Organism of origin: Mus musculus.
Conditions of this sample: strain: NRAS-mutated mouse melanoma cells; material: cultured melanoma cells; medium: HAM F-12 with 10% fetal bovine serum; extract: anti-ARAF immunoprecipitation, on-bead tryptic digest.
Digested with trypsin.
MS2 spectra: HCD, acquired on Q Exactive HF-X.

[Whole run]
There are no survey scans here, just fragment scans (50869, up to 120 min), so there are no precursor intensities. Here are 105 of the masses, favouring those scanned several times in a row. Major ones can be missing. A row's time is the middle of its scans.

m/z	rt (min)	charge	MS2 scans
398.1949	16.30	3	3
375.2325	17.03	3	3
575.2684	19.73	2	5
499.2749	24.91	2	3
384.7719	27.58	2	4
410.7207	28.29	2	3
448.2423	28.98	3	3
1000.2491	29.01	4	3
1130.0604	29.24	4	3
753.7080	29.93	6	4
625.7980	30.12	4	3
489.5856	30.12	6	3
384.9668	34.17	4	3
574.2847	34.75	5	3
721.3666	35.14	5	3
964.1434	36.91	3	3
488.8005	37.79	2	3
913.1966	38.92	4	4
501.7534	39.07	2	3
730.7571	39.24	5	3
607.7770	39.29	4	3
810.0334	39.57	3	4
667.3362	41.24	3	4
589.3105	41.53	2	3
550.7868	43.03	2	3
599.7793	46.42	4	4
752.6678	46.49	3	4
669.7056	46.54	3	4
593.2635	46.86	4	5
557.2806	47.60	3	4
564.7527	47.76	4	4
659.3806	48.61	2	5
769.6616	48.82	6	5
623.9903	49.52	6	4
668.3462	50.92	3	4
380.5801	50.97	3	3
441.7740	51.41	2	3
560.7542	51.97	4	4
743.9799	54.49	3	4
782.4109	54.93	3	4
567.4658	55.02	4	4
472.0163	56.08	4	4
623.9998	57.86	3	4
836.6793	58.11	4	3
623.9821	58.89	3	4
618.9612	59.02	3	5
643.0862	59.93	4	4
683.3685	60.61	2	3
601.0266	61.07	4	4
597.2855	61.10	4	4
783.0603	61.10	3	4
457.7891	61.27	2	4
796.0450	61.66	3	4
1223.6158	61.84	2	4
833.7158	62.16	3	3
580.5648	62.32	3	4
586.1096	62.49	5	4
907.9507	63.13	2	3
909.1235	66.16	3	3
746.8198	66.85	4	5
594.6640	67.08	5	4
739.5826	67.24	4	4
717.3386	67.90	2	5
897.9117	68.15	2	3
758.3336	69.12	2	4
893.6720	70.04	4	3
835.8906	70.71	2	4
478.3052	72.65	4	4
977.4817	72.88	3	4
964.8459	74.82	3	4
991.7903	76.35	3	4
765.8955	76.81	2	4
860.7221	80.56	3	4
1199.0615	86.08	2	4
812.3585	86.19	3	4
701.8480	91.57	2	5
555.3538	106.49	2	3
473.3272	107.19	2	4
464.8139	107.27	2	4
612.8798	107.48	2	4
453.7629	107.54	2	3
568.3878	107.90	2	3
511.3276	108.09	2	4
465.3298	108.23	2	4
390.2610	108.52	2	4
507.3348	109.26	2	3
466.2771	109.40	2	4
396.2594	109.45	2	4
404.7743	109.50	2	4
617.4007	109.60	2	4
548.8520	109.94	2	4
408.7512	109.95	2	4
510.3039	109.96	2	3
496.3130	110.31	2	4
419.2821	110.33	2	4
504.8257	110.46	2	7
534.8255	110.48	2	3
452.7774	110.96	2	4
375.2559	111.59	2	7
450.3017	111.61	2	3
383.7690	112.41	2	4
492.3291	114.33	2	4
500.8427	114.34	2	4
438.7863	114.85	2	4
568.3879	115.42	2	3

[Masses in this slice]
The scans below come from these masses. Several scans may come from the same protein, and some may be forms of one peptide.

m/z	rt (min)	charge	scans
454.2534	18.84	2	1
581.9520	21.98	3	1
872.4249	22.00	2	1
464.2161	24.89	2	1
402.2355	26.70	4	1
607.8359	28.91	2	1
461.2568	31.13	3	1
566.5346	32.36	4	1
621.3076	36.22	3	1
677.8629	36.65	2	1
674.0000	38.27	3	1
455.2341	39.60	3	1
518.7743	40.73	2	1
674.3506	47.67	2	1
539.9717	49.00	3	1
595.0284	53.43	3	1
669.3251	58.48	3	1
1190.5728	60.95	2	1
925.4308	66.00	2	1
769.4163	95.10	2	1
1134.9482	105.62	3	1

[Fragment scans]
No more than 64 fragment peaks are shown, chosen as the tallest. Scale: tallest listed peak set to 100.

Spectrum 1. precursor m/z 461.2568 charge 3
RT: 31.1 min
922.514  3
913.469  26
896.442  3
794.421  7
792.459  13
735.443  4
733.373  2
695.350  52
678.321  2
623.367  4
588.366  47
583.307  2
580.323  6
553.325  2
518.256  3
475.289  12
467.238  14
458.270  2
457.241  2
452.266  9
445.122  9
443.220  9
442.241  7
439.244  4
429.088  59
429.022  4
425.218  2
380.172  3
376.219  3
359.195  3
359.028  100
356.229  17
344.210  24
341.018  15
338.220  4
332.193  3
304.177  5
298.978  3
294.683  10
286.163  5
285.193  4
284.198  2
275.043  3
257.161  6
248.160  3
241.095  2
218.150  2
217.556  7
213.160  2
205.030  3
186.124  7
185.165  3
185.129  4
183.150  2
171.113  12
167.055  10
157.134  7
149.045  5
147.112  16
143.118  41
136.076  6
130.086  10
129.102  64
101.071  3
Peak assignments: y1-H2O at 129.10 | b5 at 695.35 | y6^2 at 344.21 | VKQ internal at 356.23 | y1 at 147.11 | b3 at 467.24 | y1-NH3 at 130.09 | y4-NH3 at 443.22 | y4-H2O at 442.24 | b6 at 794.42 | b4 at 580.32 | imm(Y) at 136.08 | b2-H2O at 286.16 | b2 at 304.18 | a3 at 439.24 | y3 at 332.19 | imm(Q) at 101.07 | b7 at 922.51 | y8^2 at 458.27 | b5-NH3 at 678.32 | y2 at 218.15
Putative peptide: RFYLDVKQNAK 0.99
From: Transcriptional activator protein Pur-alpha (Pura, P42669) (or a close relative)

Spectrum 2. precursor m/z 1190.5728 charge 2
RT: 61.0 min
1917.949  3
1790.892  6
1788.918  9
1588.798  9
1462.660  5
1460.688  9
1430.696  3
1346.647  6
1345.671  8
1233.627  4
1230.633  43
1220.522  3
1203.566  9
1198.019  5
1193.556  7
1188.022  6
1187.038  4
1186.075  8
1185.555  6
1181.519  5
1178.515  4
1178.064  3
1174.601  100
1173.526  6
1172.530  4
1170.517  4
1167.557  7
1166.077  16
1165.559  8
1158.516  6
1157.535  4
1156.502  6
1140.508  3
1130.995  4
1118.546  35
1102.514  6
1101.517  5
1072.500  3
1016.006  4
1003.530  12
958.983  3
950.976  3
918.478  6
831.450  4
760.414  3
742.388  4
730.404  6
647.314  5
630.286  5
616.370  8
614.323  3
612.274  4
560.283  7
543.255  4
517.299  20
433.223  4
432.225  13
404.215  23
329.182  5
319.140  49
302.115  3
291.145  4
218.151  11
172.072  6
Peak assignments: no assignments
Putative peptide: not identified

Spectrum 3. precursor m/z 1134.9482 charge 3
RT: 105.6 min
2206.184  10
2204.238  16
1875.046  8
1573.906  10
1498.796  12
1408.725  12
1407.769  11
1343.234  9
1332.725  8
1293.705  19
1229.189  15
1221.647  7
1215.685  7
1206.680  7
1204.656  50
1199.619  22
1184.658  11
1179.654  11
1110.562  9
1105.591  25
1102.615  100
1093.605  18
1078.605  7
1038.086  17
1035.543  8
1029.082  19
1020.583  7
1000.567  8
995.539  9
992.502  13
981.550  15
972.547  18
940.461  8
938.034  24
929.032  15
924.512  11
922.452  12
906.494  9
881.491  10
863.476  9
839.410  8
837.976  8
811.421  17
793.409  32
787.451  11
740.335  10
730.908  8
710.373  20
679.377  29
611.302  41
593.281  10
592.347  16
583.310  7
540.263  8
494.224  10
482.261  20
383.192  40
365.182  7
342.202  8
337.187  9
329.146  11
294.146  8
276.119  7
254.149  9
Peak assignments: b20^2 at 1102.62 | b11 at 1204.66 | PGVEVE internal at 611.30 | EPGV internal at 383.19 | b6 at 679.38 | b10 at 1105.59 | b17^2 at 938.03 | y12 at 1199.62 | PGVEV internal at 482.26 | b24^2 at 1293.71 | b19-H2O^2 at 1029.08 | b18-H2O^2 at 972.55 | b20-H2O^2 at 1093.61 | b19^2 at 1038.09 | b20 at 2204.24 | b5 at 592.35 | b17-H2O^2 at 929.03 | b23^2 at 1229.19 | b18^2 at 981.55 | b9 at 992.50 | b28-H2O^2 at 1498.80 | b14^2 at 787.45 | b22^2 at 1179.65 | b26^2 at 1407.77 | b14 at 1573.91 | b16^2 at 881.49 | PGV internal at 254.15 | b8 at 863.48 | b25^2 at 1343.23 | b13^2 at 730.91 | b3 at 342.20 | b17 at 1875.05 | b15^2 at 837.98 | y3 at 276.12
Putative peptide: LIDLHSPSEIVKQITSISIEPGVEVEVTIADA 0.99
From: Small ribosomal subunit protein uS10 (Rps20, P60867)

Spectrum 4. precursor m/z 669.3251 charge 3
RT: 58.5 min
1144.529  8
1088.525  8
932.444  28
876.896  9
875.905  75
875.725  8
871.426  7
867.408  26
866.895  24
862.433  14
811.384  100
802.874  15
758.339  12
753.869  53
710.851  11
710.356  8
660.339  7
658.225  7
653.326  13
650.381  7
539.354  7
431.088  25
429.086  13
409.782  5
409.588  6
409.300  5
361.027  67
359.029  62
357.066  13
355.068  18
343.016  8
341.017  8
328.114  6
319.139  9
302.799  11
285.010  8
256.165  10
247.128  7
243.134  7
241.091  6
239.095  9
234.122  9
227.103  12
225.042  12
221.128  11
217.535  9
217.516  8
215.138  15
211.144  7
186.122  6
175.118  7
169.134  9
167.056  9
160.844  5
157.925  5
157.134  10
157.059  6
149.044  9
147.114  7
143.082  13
Peak assignments: y14^2 at 811.38 | y15^2 at 875.91 | y13^2 at 753.87 | y16^2 at 932.44 | y15-H2O^2 at 866.90 | LE-CO internal at 215.14 | y14-NH3^2 at 802.87 | y11^2 at 653.33 | b2 at 143.08 | b8 at 758.34 | y12^2 iso1 at 710.85 | b3 at 256.17 | y12^2 at 710.36 | LE internal at 243.13 | y1 at 175.12
Putative peptide: AALEDSNGSSELQEIMRR 0.90
From: Epidermal growth factor receptor kinase substrate 8 (Eps8, Q08509)

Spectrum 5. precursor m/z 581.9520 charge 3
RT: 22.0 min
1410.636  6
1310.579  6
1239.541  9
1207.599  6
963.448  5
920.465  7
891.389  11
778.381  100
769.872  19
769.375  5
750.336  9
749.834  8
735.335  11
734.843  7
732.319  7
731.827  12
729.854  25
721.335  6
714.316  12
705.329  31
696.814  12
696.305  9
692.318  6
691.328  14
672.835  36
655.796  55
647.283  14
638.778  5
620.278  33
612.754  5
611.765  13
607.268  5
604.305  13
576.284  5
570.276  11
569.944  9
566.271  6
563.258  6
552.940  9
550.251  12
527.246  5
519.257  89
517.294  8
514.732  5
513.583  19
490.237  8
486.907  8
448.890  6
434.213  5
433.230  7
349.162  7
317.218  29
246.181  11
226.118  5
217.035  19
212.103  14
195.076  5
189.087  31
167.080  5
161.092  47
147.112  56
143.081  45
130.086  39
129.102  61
Peak assignments: y13^2 at 778.38 | y13^3 at 519.26 | y1-H2O at 129.10 | y1 at 147.11 | a2 at 161.09 | y1-NH3 at 130.09 | y11^2 at 672.84 | b2 at 189.09 | y3 at 317.22 | y12^2 at 729.85 | y13-NH3^2 at 769.87 | PN internal at 212.10 | b6-H2O at 647.28 | y10^2 at 604.31 | b12^2 at 714.32 | y2 at 246.18 | b13^2 iso1 at 750.34 | y14^3 at 552.94 | y12^3 at 486.91 | b13^2 at 749.83 | y7^2 at 433.23 | PNH internal at 349.16 | b10-H2O^2 at 566.27 | y6-NH3 at 692.32 | y10 at 1207.60 | y8-NH3 at 963.45 | y13-H2O^2 at 769.38 | RNY internal at 434.21 | PNHQV internal at 576.28
Putative peptide: STPNHQVDRNYDAVK 0.99
From: Epidermal growth factor receptor kinase substrate 8 (Eps8, Q08509)

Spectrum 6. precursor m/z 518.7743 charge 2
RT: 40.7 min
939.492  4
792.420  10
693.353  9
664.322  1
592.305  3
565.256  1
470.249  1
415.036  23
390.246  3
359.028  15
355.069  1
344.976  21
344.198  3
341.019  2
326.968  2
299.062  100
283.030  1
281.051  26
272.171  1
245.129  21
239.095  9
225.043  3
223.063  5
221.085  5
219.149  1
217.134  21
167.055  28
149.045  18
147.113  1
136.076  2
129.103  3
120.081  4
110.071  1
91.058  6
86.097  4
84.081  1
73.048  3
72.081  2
Peak assignments: a2 at 217.13 | b2 at 245.13 | y7 at 792.42 | y6 at 693.35 | y8 at 939.49 | imm(F) at 120.08 | b3 at 344.20 | y5 at 592.31 | y3 at 390.25 | y1-H2O at 129.10 | imm(V) at 72.08 | imm(K-NH3) at 84.08 | y8^2 at 470.25 | y1 at 147.11
Putative peptide: PFVTSDRSK 0.99
From: Large ribosomal subunit protein uL24 (Rpl26, P61255)

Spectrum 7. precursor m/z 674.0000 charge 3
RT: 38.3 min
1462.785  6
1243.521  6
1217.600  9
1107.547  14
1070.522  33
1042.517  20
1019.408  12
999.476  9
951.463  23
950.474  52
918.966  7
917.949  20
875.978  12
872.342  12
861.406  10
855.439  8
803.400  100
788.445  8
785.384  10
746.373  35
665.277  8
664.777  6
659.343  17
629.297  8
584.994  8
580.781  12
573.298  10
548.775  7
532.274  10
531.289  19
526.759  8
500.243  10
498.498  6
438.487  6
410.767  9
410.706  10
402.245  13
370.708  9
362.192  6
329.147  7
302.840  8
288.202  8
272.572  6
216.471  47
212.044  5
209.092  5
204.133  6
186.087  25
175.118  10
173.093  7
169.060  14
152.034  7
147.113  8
Peak assignments: y7 at 803.40 | y8 at 950.47 | y6 at 746.37 | b11 at 1070.52 | b2 at 186.09 | a11 at 1042.52 | y17^2 at 917.95 | y4 at 531.29 | y5 at 659.34 | b2-NH3 at 169.06 | y3 at 402.25 | b10^2 at 500.24 | y16^2 at 861.41 | y1 at 175.12 | y7-H2O at 785.38 | b10 at 999.48 | b12 at 1217.60 | b8 at 855.44 | b13-NH3^2 at 629.30 | b11-H2O^2 at 526.76 | y2 at 288.20 | SPSG internal at 329.15
Putative peptide: GQLERSPSGSAFGSQENLR 0.99
From: Dedicator of cytokinesis protein 7 (Dock7, Q8R1A4)

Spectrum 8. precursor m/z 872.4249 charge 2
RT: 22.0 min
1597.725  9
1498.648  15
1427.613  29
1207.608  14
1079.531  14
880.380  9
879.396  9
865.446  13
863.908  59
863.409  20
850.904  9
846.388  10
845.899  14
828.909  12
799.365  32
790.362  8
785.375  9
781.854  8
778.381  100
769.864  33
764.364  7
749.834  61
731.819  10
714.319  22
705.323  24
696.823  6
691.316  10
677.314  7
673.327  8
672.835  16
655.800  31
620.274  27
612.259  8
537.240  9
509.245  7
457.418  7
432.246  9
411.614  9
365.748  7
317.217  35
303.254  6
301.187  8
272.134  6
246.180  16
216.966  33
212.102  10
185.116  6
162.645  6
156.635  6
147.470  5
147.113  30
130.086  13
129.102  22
The same neutral mass as scan 5, at another charge and at about the same time. Shared peaks include scan 5's b12^2, b13^2, y1, y2, y3, y10, y11^2 and y13^2.
Peak assignments: y13^2 at 778.38 | b13^2 at 749.83 | precursor-NH3^2 at 863.91 | y3 at 317.22 | y13-NH3^2 at 769.86 | b14^2 at 799.37 | y1 at 147.11 | b12 at 1427.61 | b12-H2O^2 at 705.32 | b12^2 at 714.32 | y1-H2O at 129.10 | precursor-H2O^2 at 863.41 | y11^2 at 672.84 | y2 at 246.18 | b13 at 1498.65 | y9 at 1079.53 | y10 at 1207.61 | y7 at 865.45 | y1-NH3 at 130.09 | y14^2 at 828.91 | PNHQVD internal at 691.32 | PN internal at 212.10 | b8 at 879.40 | y4 at 432.25 | b14 at 1597.73 | b5 at 537.24 | b14-H2O^2 at 790.36 | b9-H2O^2 at 509.25 | b7 at 764.36 | DR internal at 272.13
Putative peptide: STPNHQVDRNYDAVK 0.99
From: Epidermal growth factor receptor kinase substrate 8 (Eps8, Q08509)

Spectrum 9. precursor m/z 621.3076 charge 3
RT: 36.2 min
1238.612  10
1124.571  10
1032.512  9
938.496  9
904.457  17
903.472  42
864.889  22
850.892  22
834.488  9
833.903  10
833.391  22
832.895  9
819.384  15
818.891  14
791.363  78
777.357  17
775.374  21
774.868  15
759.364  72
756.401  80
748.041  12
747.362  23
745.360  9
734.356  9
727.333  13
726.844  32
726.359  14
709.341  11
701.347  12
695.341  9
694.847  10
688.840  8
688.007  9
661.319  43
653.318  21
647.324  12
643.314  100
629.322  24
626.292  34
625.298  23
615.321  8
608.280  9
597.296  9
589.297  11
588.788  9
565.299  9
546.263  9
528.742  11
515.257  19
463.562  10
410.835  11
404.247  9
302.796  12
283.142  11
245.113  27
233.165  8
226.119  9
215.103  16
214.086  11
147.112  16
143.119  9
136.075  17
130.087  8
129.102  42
Peak assignments: y1-H2O at 129.10 | y13^2 iso1 at 775.37 | imm(Y) at 136.08 | b7-H2O at 777.36 | b2 at 215.10 | y1 at 147.11 | y13^2 at 774.87 | y12^2 at 701.35 | y11 at 1238.61 | y10 at 1124.57 | y8 at 938.50 | y3 at 404.25 | y1-NH3 at 130.09
Putative peptide: VDVFYNGENSPVHKEK 0.90
From: Mitochondrial translation release factor in rescue (Mtrfr, Q80VP5)

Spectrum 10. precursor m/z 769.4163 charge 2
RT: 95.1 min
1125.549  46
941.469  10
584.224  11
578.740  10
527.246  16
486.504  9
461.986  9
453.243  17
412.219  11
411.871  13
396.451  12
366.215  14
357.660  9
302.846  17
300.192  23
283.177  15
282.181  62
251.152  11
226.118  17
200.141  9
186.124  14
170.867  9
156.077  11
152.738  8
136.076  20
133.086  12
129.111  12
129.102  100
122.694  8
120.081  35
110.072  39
Peak assignments: b3-H2O at 282.18 | y10 at 1125.55 | imm(H) at 110.07 | imm(F) at 120.08 | b3 at 300.19 | y4 at 453.24 | y3 at 366.22 | y2-H2O at 251.15 | y1 at 156.08
Putative peptide: VSILPDVVFDSPLH 0.90
From: Suppressor of fused homolog (Sufu, Q9Z0P7)

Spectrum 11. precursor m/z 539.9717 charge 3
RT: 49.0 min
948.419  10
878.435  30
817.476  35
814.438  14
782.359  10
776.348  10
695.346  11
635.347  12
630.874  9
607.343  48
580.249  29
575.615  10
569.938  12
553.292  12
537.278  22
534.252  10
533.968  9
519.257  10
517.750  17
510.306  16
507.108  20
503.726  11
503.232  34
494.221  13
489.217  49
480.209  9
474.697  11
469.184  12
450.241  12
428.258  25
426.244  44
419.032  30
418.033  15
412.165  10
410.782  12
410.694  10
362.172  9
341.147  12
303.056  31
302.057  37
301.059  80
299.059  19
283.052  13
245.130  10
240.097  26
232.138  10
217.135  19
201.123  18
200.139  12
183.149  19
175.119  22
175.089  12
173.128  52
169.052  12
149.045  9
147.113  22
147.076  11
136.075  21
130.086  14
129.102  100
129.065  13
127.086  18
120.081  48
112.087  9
Peak assignments: y1-H2O at 129.10 | y5 at 607.34 | imm(F) at 120.08 | y7 at 817.48 | b2-NH3 at 240.10 | y1 at 147.11 | imm(Y) at 136.08 | y1-NH3 at 130.09 | b3-NH3 at 341.15 | y11^2 at 630.87 | precursor-H2O^3 at 533.97
Putative peptide: QQTPFAKPLPTYVK 0.90
From: E1A-binding protein p400 (Ep400, Q8CHI8)

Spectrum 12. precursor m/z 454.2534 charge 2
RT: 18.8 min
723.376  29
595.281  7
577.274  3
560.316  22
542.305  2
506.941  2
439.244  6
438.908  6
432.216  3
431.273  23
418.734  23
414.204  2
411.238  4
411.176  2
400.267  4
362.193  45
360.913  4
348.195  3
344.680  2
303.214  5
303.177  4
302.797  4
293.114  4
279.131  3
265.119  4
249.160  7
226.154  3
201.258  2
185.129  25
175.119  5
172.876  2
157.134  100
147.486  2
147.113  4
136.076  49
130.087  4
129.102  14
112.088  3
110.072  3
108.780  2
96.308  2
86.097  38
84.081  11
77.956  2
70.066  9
Peak assignments: a2 at 157.13 | imm(Y) at 136.08 | y5^2 at 362.19 | imm(L/I) at 86.10 | y5 at 723.38 | b2 at 185.13 | y3 at 431.27 | y6^2 at 418.73 | y4 at 560.32 | y1-H2O at 129.10 | imm(K-NH3) at 84.08 | y2 at 303.21 | YE-CO internal at 265.12 | y1 at 147.11 | y1-NH3 at 130.09 | YE internal at 293.11 | b3 at 348.20 | YEQR internal at 577.27 | imm(R-NH3) at 112.09 | y4-H2O at 542.31
Putative peptide: ALYEQRK 0.99
From: Epidermal growth factor receptor kinase substrate 8 (Eps8, Q08509)

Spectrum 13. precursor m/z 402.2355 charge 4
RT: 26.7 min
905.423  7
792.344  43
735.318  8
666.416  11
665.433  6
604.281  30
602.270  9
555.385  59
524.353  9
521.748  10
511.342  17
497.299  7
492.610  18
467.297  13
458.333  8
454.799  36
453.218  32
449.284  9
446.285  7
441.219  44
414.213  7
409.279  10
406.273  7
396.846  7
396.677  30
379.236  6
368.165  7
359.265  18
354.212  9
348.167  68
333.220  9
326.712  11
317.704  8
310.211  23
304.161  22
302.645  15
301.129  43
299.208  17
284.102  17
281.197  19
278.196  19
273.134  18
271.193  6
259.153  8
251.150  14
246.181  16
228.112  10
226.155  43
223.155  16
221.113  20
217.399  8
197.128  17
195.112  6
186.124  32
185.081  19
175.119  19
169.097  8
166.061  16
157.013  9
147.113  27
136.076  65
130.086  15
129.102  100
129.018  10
Peak assignments: no assignments
Putative peptide: none found

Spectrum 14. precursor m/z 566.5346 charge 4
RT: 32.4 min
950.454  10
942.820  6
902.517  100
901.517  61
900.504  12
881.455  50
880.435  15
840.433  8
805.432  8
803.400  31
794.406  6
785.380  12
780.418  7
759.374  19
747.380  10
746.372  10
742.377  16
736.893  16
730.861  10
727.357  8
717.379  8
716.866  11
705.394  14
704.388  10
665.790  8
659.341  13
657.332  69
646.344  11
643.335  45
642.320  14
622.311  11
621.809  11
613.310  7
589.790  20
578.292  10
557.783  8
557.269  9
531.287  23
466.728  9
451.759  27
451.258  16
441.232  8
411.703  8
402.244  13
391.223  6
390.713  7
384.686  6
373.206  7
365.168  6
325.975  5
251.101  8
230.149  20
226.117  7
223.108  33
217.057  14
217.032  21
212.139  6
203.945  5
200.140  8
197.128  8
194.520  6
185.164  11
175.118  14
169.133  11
Against scan 7, this peptide measures about 243.13 Da heavier. Recurring here: scan 7's y1, y3, y4, y5, y6, y7 and y8. Shifted by that mass, divided by the ion's charge: scan 7's b10^2 to 621.81 (b12^2 here).
Peak assignments: b13^2 at 657.33 | y7 at 803.40 | y4 at 531.29 | b15^2 at 759.37 | y1 at 175.12 | y5-NH3 at 642.32 | y5 at 659.34 | y3 at 402.24 | y7-H2O at 785.38 | b12^2 iso1 at 622.31 | b12^2 at 621.81 | b11^2 at 578.29 | b14^2 at 730.86 | y6 at 746.37 | y8 at 950.45 | y8-H2O^2 at 466.73
Putative peptide: SRGQLERSPSGSAFGSQENLR 0.90
From: Dedicator of cytokinesis protein 7 (Dock7, Q8R1A4)

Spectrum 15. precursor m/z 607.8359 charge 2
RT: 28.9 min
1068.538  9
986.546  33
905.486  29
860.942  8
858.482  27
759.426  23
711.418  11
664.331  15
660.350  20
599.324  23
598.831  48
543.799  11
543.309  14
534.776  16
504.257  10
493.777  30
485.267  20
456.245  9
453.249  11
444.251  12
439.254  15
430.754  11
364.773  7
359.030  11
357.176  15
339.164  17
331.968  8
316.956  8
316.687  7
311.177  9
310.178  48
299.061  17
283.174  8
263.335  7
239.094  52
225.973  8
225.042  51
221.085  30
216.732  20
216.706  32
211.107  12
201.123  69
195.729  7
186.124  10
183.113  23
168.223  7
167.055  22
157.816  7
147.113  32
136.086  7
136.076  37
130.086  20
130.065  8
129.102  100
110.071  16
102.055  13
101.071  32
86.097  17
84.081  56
Peak assignments: y1-H2O at 129.10 | a2 at 201.12 | imm(K-NH3) at 84.08 | y2 at 310.18 | precursor-H2O^2 at 598.83 | imm(Y) at 136.08 | y8 at 986.55 | y1 at 147.11 | imm(Q) at 101.07 | y8^2 at 493.78 | b8 at 905.49 | y7 at 858.48 | precursor-NH3^2 at 599.32 | y6 at 759.43 | y1-NH3 at 130.09 | y5 at 660.35 | y8-NH3^2 at 485.27 | b3-H2O at 339.16 | imm(H) at 110.07 | b9^2 at 534.78 | b3 at 357.18 | y9^2 at 543.31 | a1 at 102.06 | b2-H2O at 211.11 | b8-H2O^2 at 444.25 | b8^2 at 453.25 | b6 at 711.42 | y4 at 504.26 | b4 at 456.25 | b9 at 1068.54
Putative peptide: EVQVVRGHYK 0.99
From: Large ribosomal subunit protein uL24 (Rpl26, P61255)

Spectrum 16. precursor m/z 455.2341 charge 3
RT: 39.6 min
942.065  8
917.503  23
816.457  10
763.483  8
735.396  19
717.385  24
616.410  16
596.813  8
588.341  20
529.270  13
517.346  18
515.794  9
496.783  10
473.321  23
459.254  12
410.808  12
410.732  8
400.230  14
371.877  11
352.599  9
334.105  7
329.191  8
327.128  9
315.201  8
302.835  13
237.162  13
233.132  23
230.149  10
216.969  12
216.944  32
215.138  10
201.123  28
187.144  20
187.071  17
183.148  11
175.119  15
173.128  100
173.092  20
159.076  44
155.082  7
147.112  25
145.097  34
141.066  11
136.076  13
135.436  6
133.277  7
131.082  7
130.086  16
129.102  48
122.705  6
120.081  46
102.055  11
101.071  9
Peak assignments: y1-H2O at 129.10 | a2 at 159.08 | y1 at 147.11 | y6 at 717.39 | y4 at 473.32 | y8 at 917.50 | y5 at 588.34 | b2 at 187.07 | y1-NH3 at 130.09 | y4^2 at 237.16 | y8^2 at 459.25 | imm(E) at 102.06 | y7 at 816.46 | y9^2 at 515.79 | b3 at 334.11
Putative peptide: DAM(+15.99)ITVEDGIRK 0.99
From: Epidermal growth factor receptor kinase substrate 8 (Eps8, Q08509)

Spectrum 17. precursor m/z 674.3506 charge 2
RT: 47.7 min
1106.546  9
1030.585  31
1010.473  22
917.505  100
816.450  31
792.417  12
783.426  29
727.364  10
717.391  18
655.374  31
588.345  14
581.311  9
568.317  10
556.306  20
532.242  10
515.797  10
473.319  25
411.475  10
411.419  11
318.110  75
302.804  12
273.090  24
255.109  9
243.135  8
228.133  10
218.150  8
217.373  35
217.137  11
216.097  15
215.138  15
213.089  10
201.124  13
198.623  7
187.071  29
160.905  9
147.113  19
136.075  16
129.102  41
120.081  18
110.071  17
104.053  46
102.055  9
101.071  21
Compared with scan 16, this peptide measures about 15.99 Da lighter. Shared peaks include that scan's b2, y1, y4, y5, y6, y7, y8 and y9^2. Moved by the same mass: scan 16's b3 to 318.11.
Peak assignments: y8 at 917.51 | b3 at 318.11 | imm(M) at 104.05 | y1-H2O at 129.10 | y7 at 816.45 | y9 at 1030.59 | b2 at 187.07 | y4 at 473.32 | y1 at 147.11 | y6 at 717.39 | IT internal at 215.14 | y5 at 588.35 | TV internal at 201.12 | y9^2 at 515.80 | b5 at 532.24 | y10^2 at 581.31 | imm(E) at 102.06
Putative peptide: DAMITVEDGIRK 0.99
From: Epidermal growth factor receptor kinase substrate 8 (Eps8, Q08509)

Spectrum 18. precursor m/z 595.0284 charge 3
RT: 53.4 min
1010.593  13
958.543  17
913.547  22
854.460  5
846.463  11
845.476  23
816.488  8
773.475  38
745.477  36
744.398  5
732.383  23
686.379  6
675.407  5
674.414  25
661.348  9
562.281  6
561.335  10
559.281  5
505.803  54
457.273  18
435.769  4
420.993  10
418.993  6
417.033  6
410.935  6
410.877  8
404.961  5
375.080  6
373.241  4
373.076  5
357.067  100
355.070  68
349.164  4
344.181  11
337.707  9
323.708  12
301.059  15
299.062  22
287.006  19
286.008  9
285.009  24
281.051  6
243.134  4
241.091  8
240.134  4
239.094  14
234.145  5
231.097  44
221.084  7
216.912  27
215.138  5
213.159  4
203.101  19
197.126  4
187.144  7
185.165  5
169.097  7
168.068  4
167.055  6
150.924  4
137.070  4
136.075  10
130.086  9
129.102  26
Peak assignments: y10^2 at 505.80 | b7 at 773.48 | a7 at 745.48 | b6 at 674.41 | y9 at 913.55 | y9^2 at 457.27 | y10 at 1010.59 | y5 at 561.34 | b6^2 at 337.71 | y8 at 816.49 | PAA internal at 240.13 | b8^2 at 435.77
Putative peptide: GLLRPHVPPAAITTLAR 0.90
From: Dedicator of cytokinesis protein 7 (Dock7, Q8R1A4)

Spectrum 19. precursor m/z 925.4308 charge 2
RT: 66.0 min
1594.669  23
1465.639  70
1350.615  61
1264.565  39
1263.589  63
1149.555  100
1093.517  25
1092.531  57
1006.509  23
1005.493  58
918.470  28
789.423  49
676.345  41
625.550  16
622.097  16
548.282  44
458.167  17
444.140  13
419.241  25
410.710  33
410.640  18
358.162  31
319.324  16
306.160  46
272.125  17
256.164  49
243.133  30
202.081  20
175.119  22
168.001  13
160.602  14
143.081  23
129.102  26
Compared with scan 4, this peptide measures about 156.11 Da lighter. Recurring here: that scan's b2, b3 and y1.
Peak assignments: y10 at 1149.56 | y13 at 1465.64 | y11 at 1263.59 | y12 at 1350.62 | y8 at 1005.49 | y9 at 1092.53 | b3 at 256.16 | y6 at 789.42 | y2 at 306.16 | y4 at 548.28 | y5 at 676.35 | LED internal at 358.16 | LE internal at 243.13 | y7 at 918.47 | y3 at 419.24 | b2 at 143.08 | y1 at 175.12 | SN internal at 202.08
Putative peptide: AALEDSNGSSELQEIMR 0.99
From: Epidermal growth factor receptor kinase substrate 8 (Eps8, Q08509)

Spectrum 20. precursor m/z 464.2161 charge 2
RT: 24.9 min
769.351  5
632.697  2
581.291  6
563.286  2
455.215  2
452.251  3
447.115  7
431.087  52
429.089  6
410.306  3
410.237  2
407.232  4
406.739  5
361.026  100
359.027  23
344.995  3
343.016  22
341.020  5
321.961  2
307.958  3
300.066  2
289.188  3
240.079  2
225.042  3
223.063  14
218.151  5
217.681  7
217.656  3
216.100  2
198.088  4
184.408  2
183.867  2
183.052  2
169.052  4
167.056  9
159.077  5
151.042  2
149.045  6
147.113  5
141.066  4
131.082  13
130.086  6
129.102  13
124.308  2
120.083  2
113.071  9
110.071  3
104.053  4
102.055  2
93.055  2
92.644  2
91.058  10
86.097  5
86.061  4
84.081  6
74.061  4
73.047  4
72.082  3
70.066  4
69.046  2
Peak assignments: y1-H2O at 129.10 | a2 at 131.08 | imm(K-NH3) at 84.08 | y5 at 581.29 | y1-NH3 at 130.09 | y1 at 147.11 | y2 at 218.15 | y7 at 769.35 | b2 at 159.08 | imm(M) at 104.05 | imm(T) at 74.06 | b3-H2O at 198.09 | b2-H2O at 141.07 | y3 at 289.19 | y4 at 452.25 | imm(E) at 102.06 | y5-H2O at 563.29 | b3 at 216.10 | precursor-H2O^2 at 455.22
Putative peptide: GTGMEYAAK 0.99
From: Death-associated protein kinase 3 (Dapk3, O54784)

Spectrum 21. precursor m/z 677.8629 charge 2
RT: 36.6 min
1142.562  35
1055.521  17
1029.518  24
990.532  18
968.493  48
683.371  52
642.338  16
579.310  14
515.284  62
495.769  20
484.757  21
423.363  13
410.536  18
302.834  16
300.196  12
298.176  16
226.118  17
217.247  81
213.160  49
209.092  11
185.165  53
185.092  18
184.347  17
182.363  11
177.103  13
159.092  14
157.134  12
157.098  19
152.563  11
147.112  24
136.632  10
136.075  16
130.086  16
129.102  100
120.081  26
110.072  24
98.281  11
Peak assignments: y1-H2O at 129.10 | y5 at 515.28 | a2 at 185.17 | y7 at 683.37 | b2 at 213.16 | y10 at 968.49 | y12 at 1142.56 | y1 at 147.11 | y10^2 at 484.76 | SP-CO internal at 157.10 | SP internal at 185.09 | y11 at 1055.52 | y1-NH3 at 130.09 | b3 at 300.20
Putative peptide: VLSSPSTPAPPSSK 0.90
From: CLOCK-interacting pacemaker (Cipc, Q8R0W1)

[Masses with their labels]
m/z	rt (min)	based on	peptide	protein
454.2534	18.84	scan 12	ALYEQRK	Eps8
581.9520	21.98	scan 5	STPNHQVDRNYDAVK	Eps8
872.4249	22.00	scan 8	STPNHQVDRNYDAVK	Eps8
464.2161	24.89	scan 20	GTGMEYAAK	Dapk3
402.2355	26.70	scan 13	unlabelled	-
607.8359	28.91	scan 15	EVQVVRGHYK	Rpl26
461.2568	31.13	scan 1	RFYLDVKQNAK	Pura (or a close relative)
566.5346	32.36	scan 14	SRGQLERSPSGSAFGSQENLR	Dock7
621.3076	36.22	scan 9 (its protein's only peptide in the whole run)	VDVFYNGENSPVHKEK	Mtrfr (rests on one peptide)
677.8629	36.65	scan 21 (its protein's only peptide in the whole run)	VLSSPSTPAPPSSK	Cipc (rests on one peptide)
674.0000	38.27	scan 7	GQLERSPSGSAFGSQENLR	Dock7
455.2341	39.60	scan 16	DAM(+15.99)ITVEDGIRK	Eps8
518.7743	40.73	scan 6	PFVTSDRSK	Rpl26
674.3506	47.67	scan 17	DAMITVEDGIRK	Eps8
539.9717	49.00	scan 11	QQTPFAKPLPTYVK	Ep400
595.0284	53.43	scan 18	GLLRPHVPPAAITTLAR	Dock7
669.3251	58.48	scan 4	AALEDSNGSSELQEIMRR	Eps8
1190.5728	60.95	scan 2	unlabelled	-
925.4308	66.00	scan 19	AALEDSNGSSELQEIMR	Eps8
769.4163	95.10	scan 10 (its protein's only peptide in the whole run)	VSILPDVVFDSPLH	Sufu (rests on one peptide)
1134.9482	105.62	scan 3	LIDLHSPSEIVKQITSISIEPGVEVEVTIADA	Rps20

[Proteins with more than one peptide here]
- Scans 4, 5, 8, 12, 16, 17 and 19: 5 peptides of Epidermal growth factor receptor kinase substrate 8 (Eps8, Q08509). These scans cover residues 43-49, 79-90, 514-528 and 781-798 of its 821 residues.
- Scans 6 and 15: 2 peptides of Large ribosomal subunit protein uL24 (Rpl26, P61255). These scans cover residues 5-13 and 54-63 of its 145 residues.
- Scans 7, 14 and 18: 3 peptides of Dedicator of cytokinesis protein 7 (Dock7, Q8R1A4). These scans cover residues 311-327 and 1413-1433 of its 2130 residues.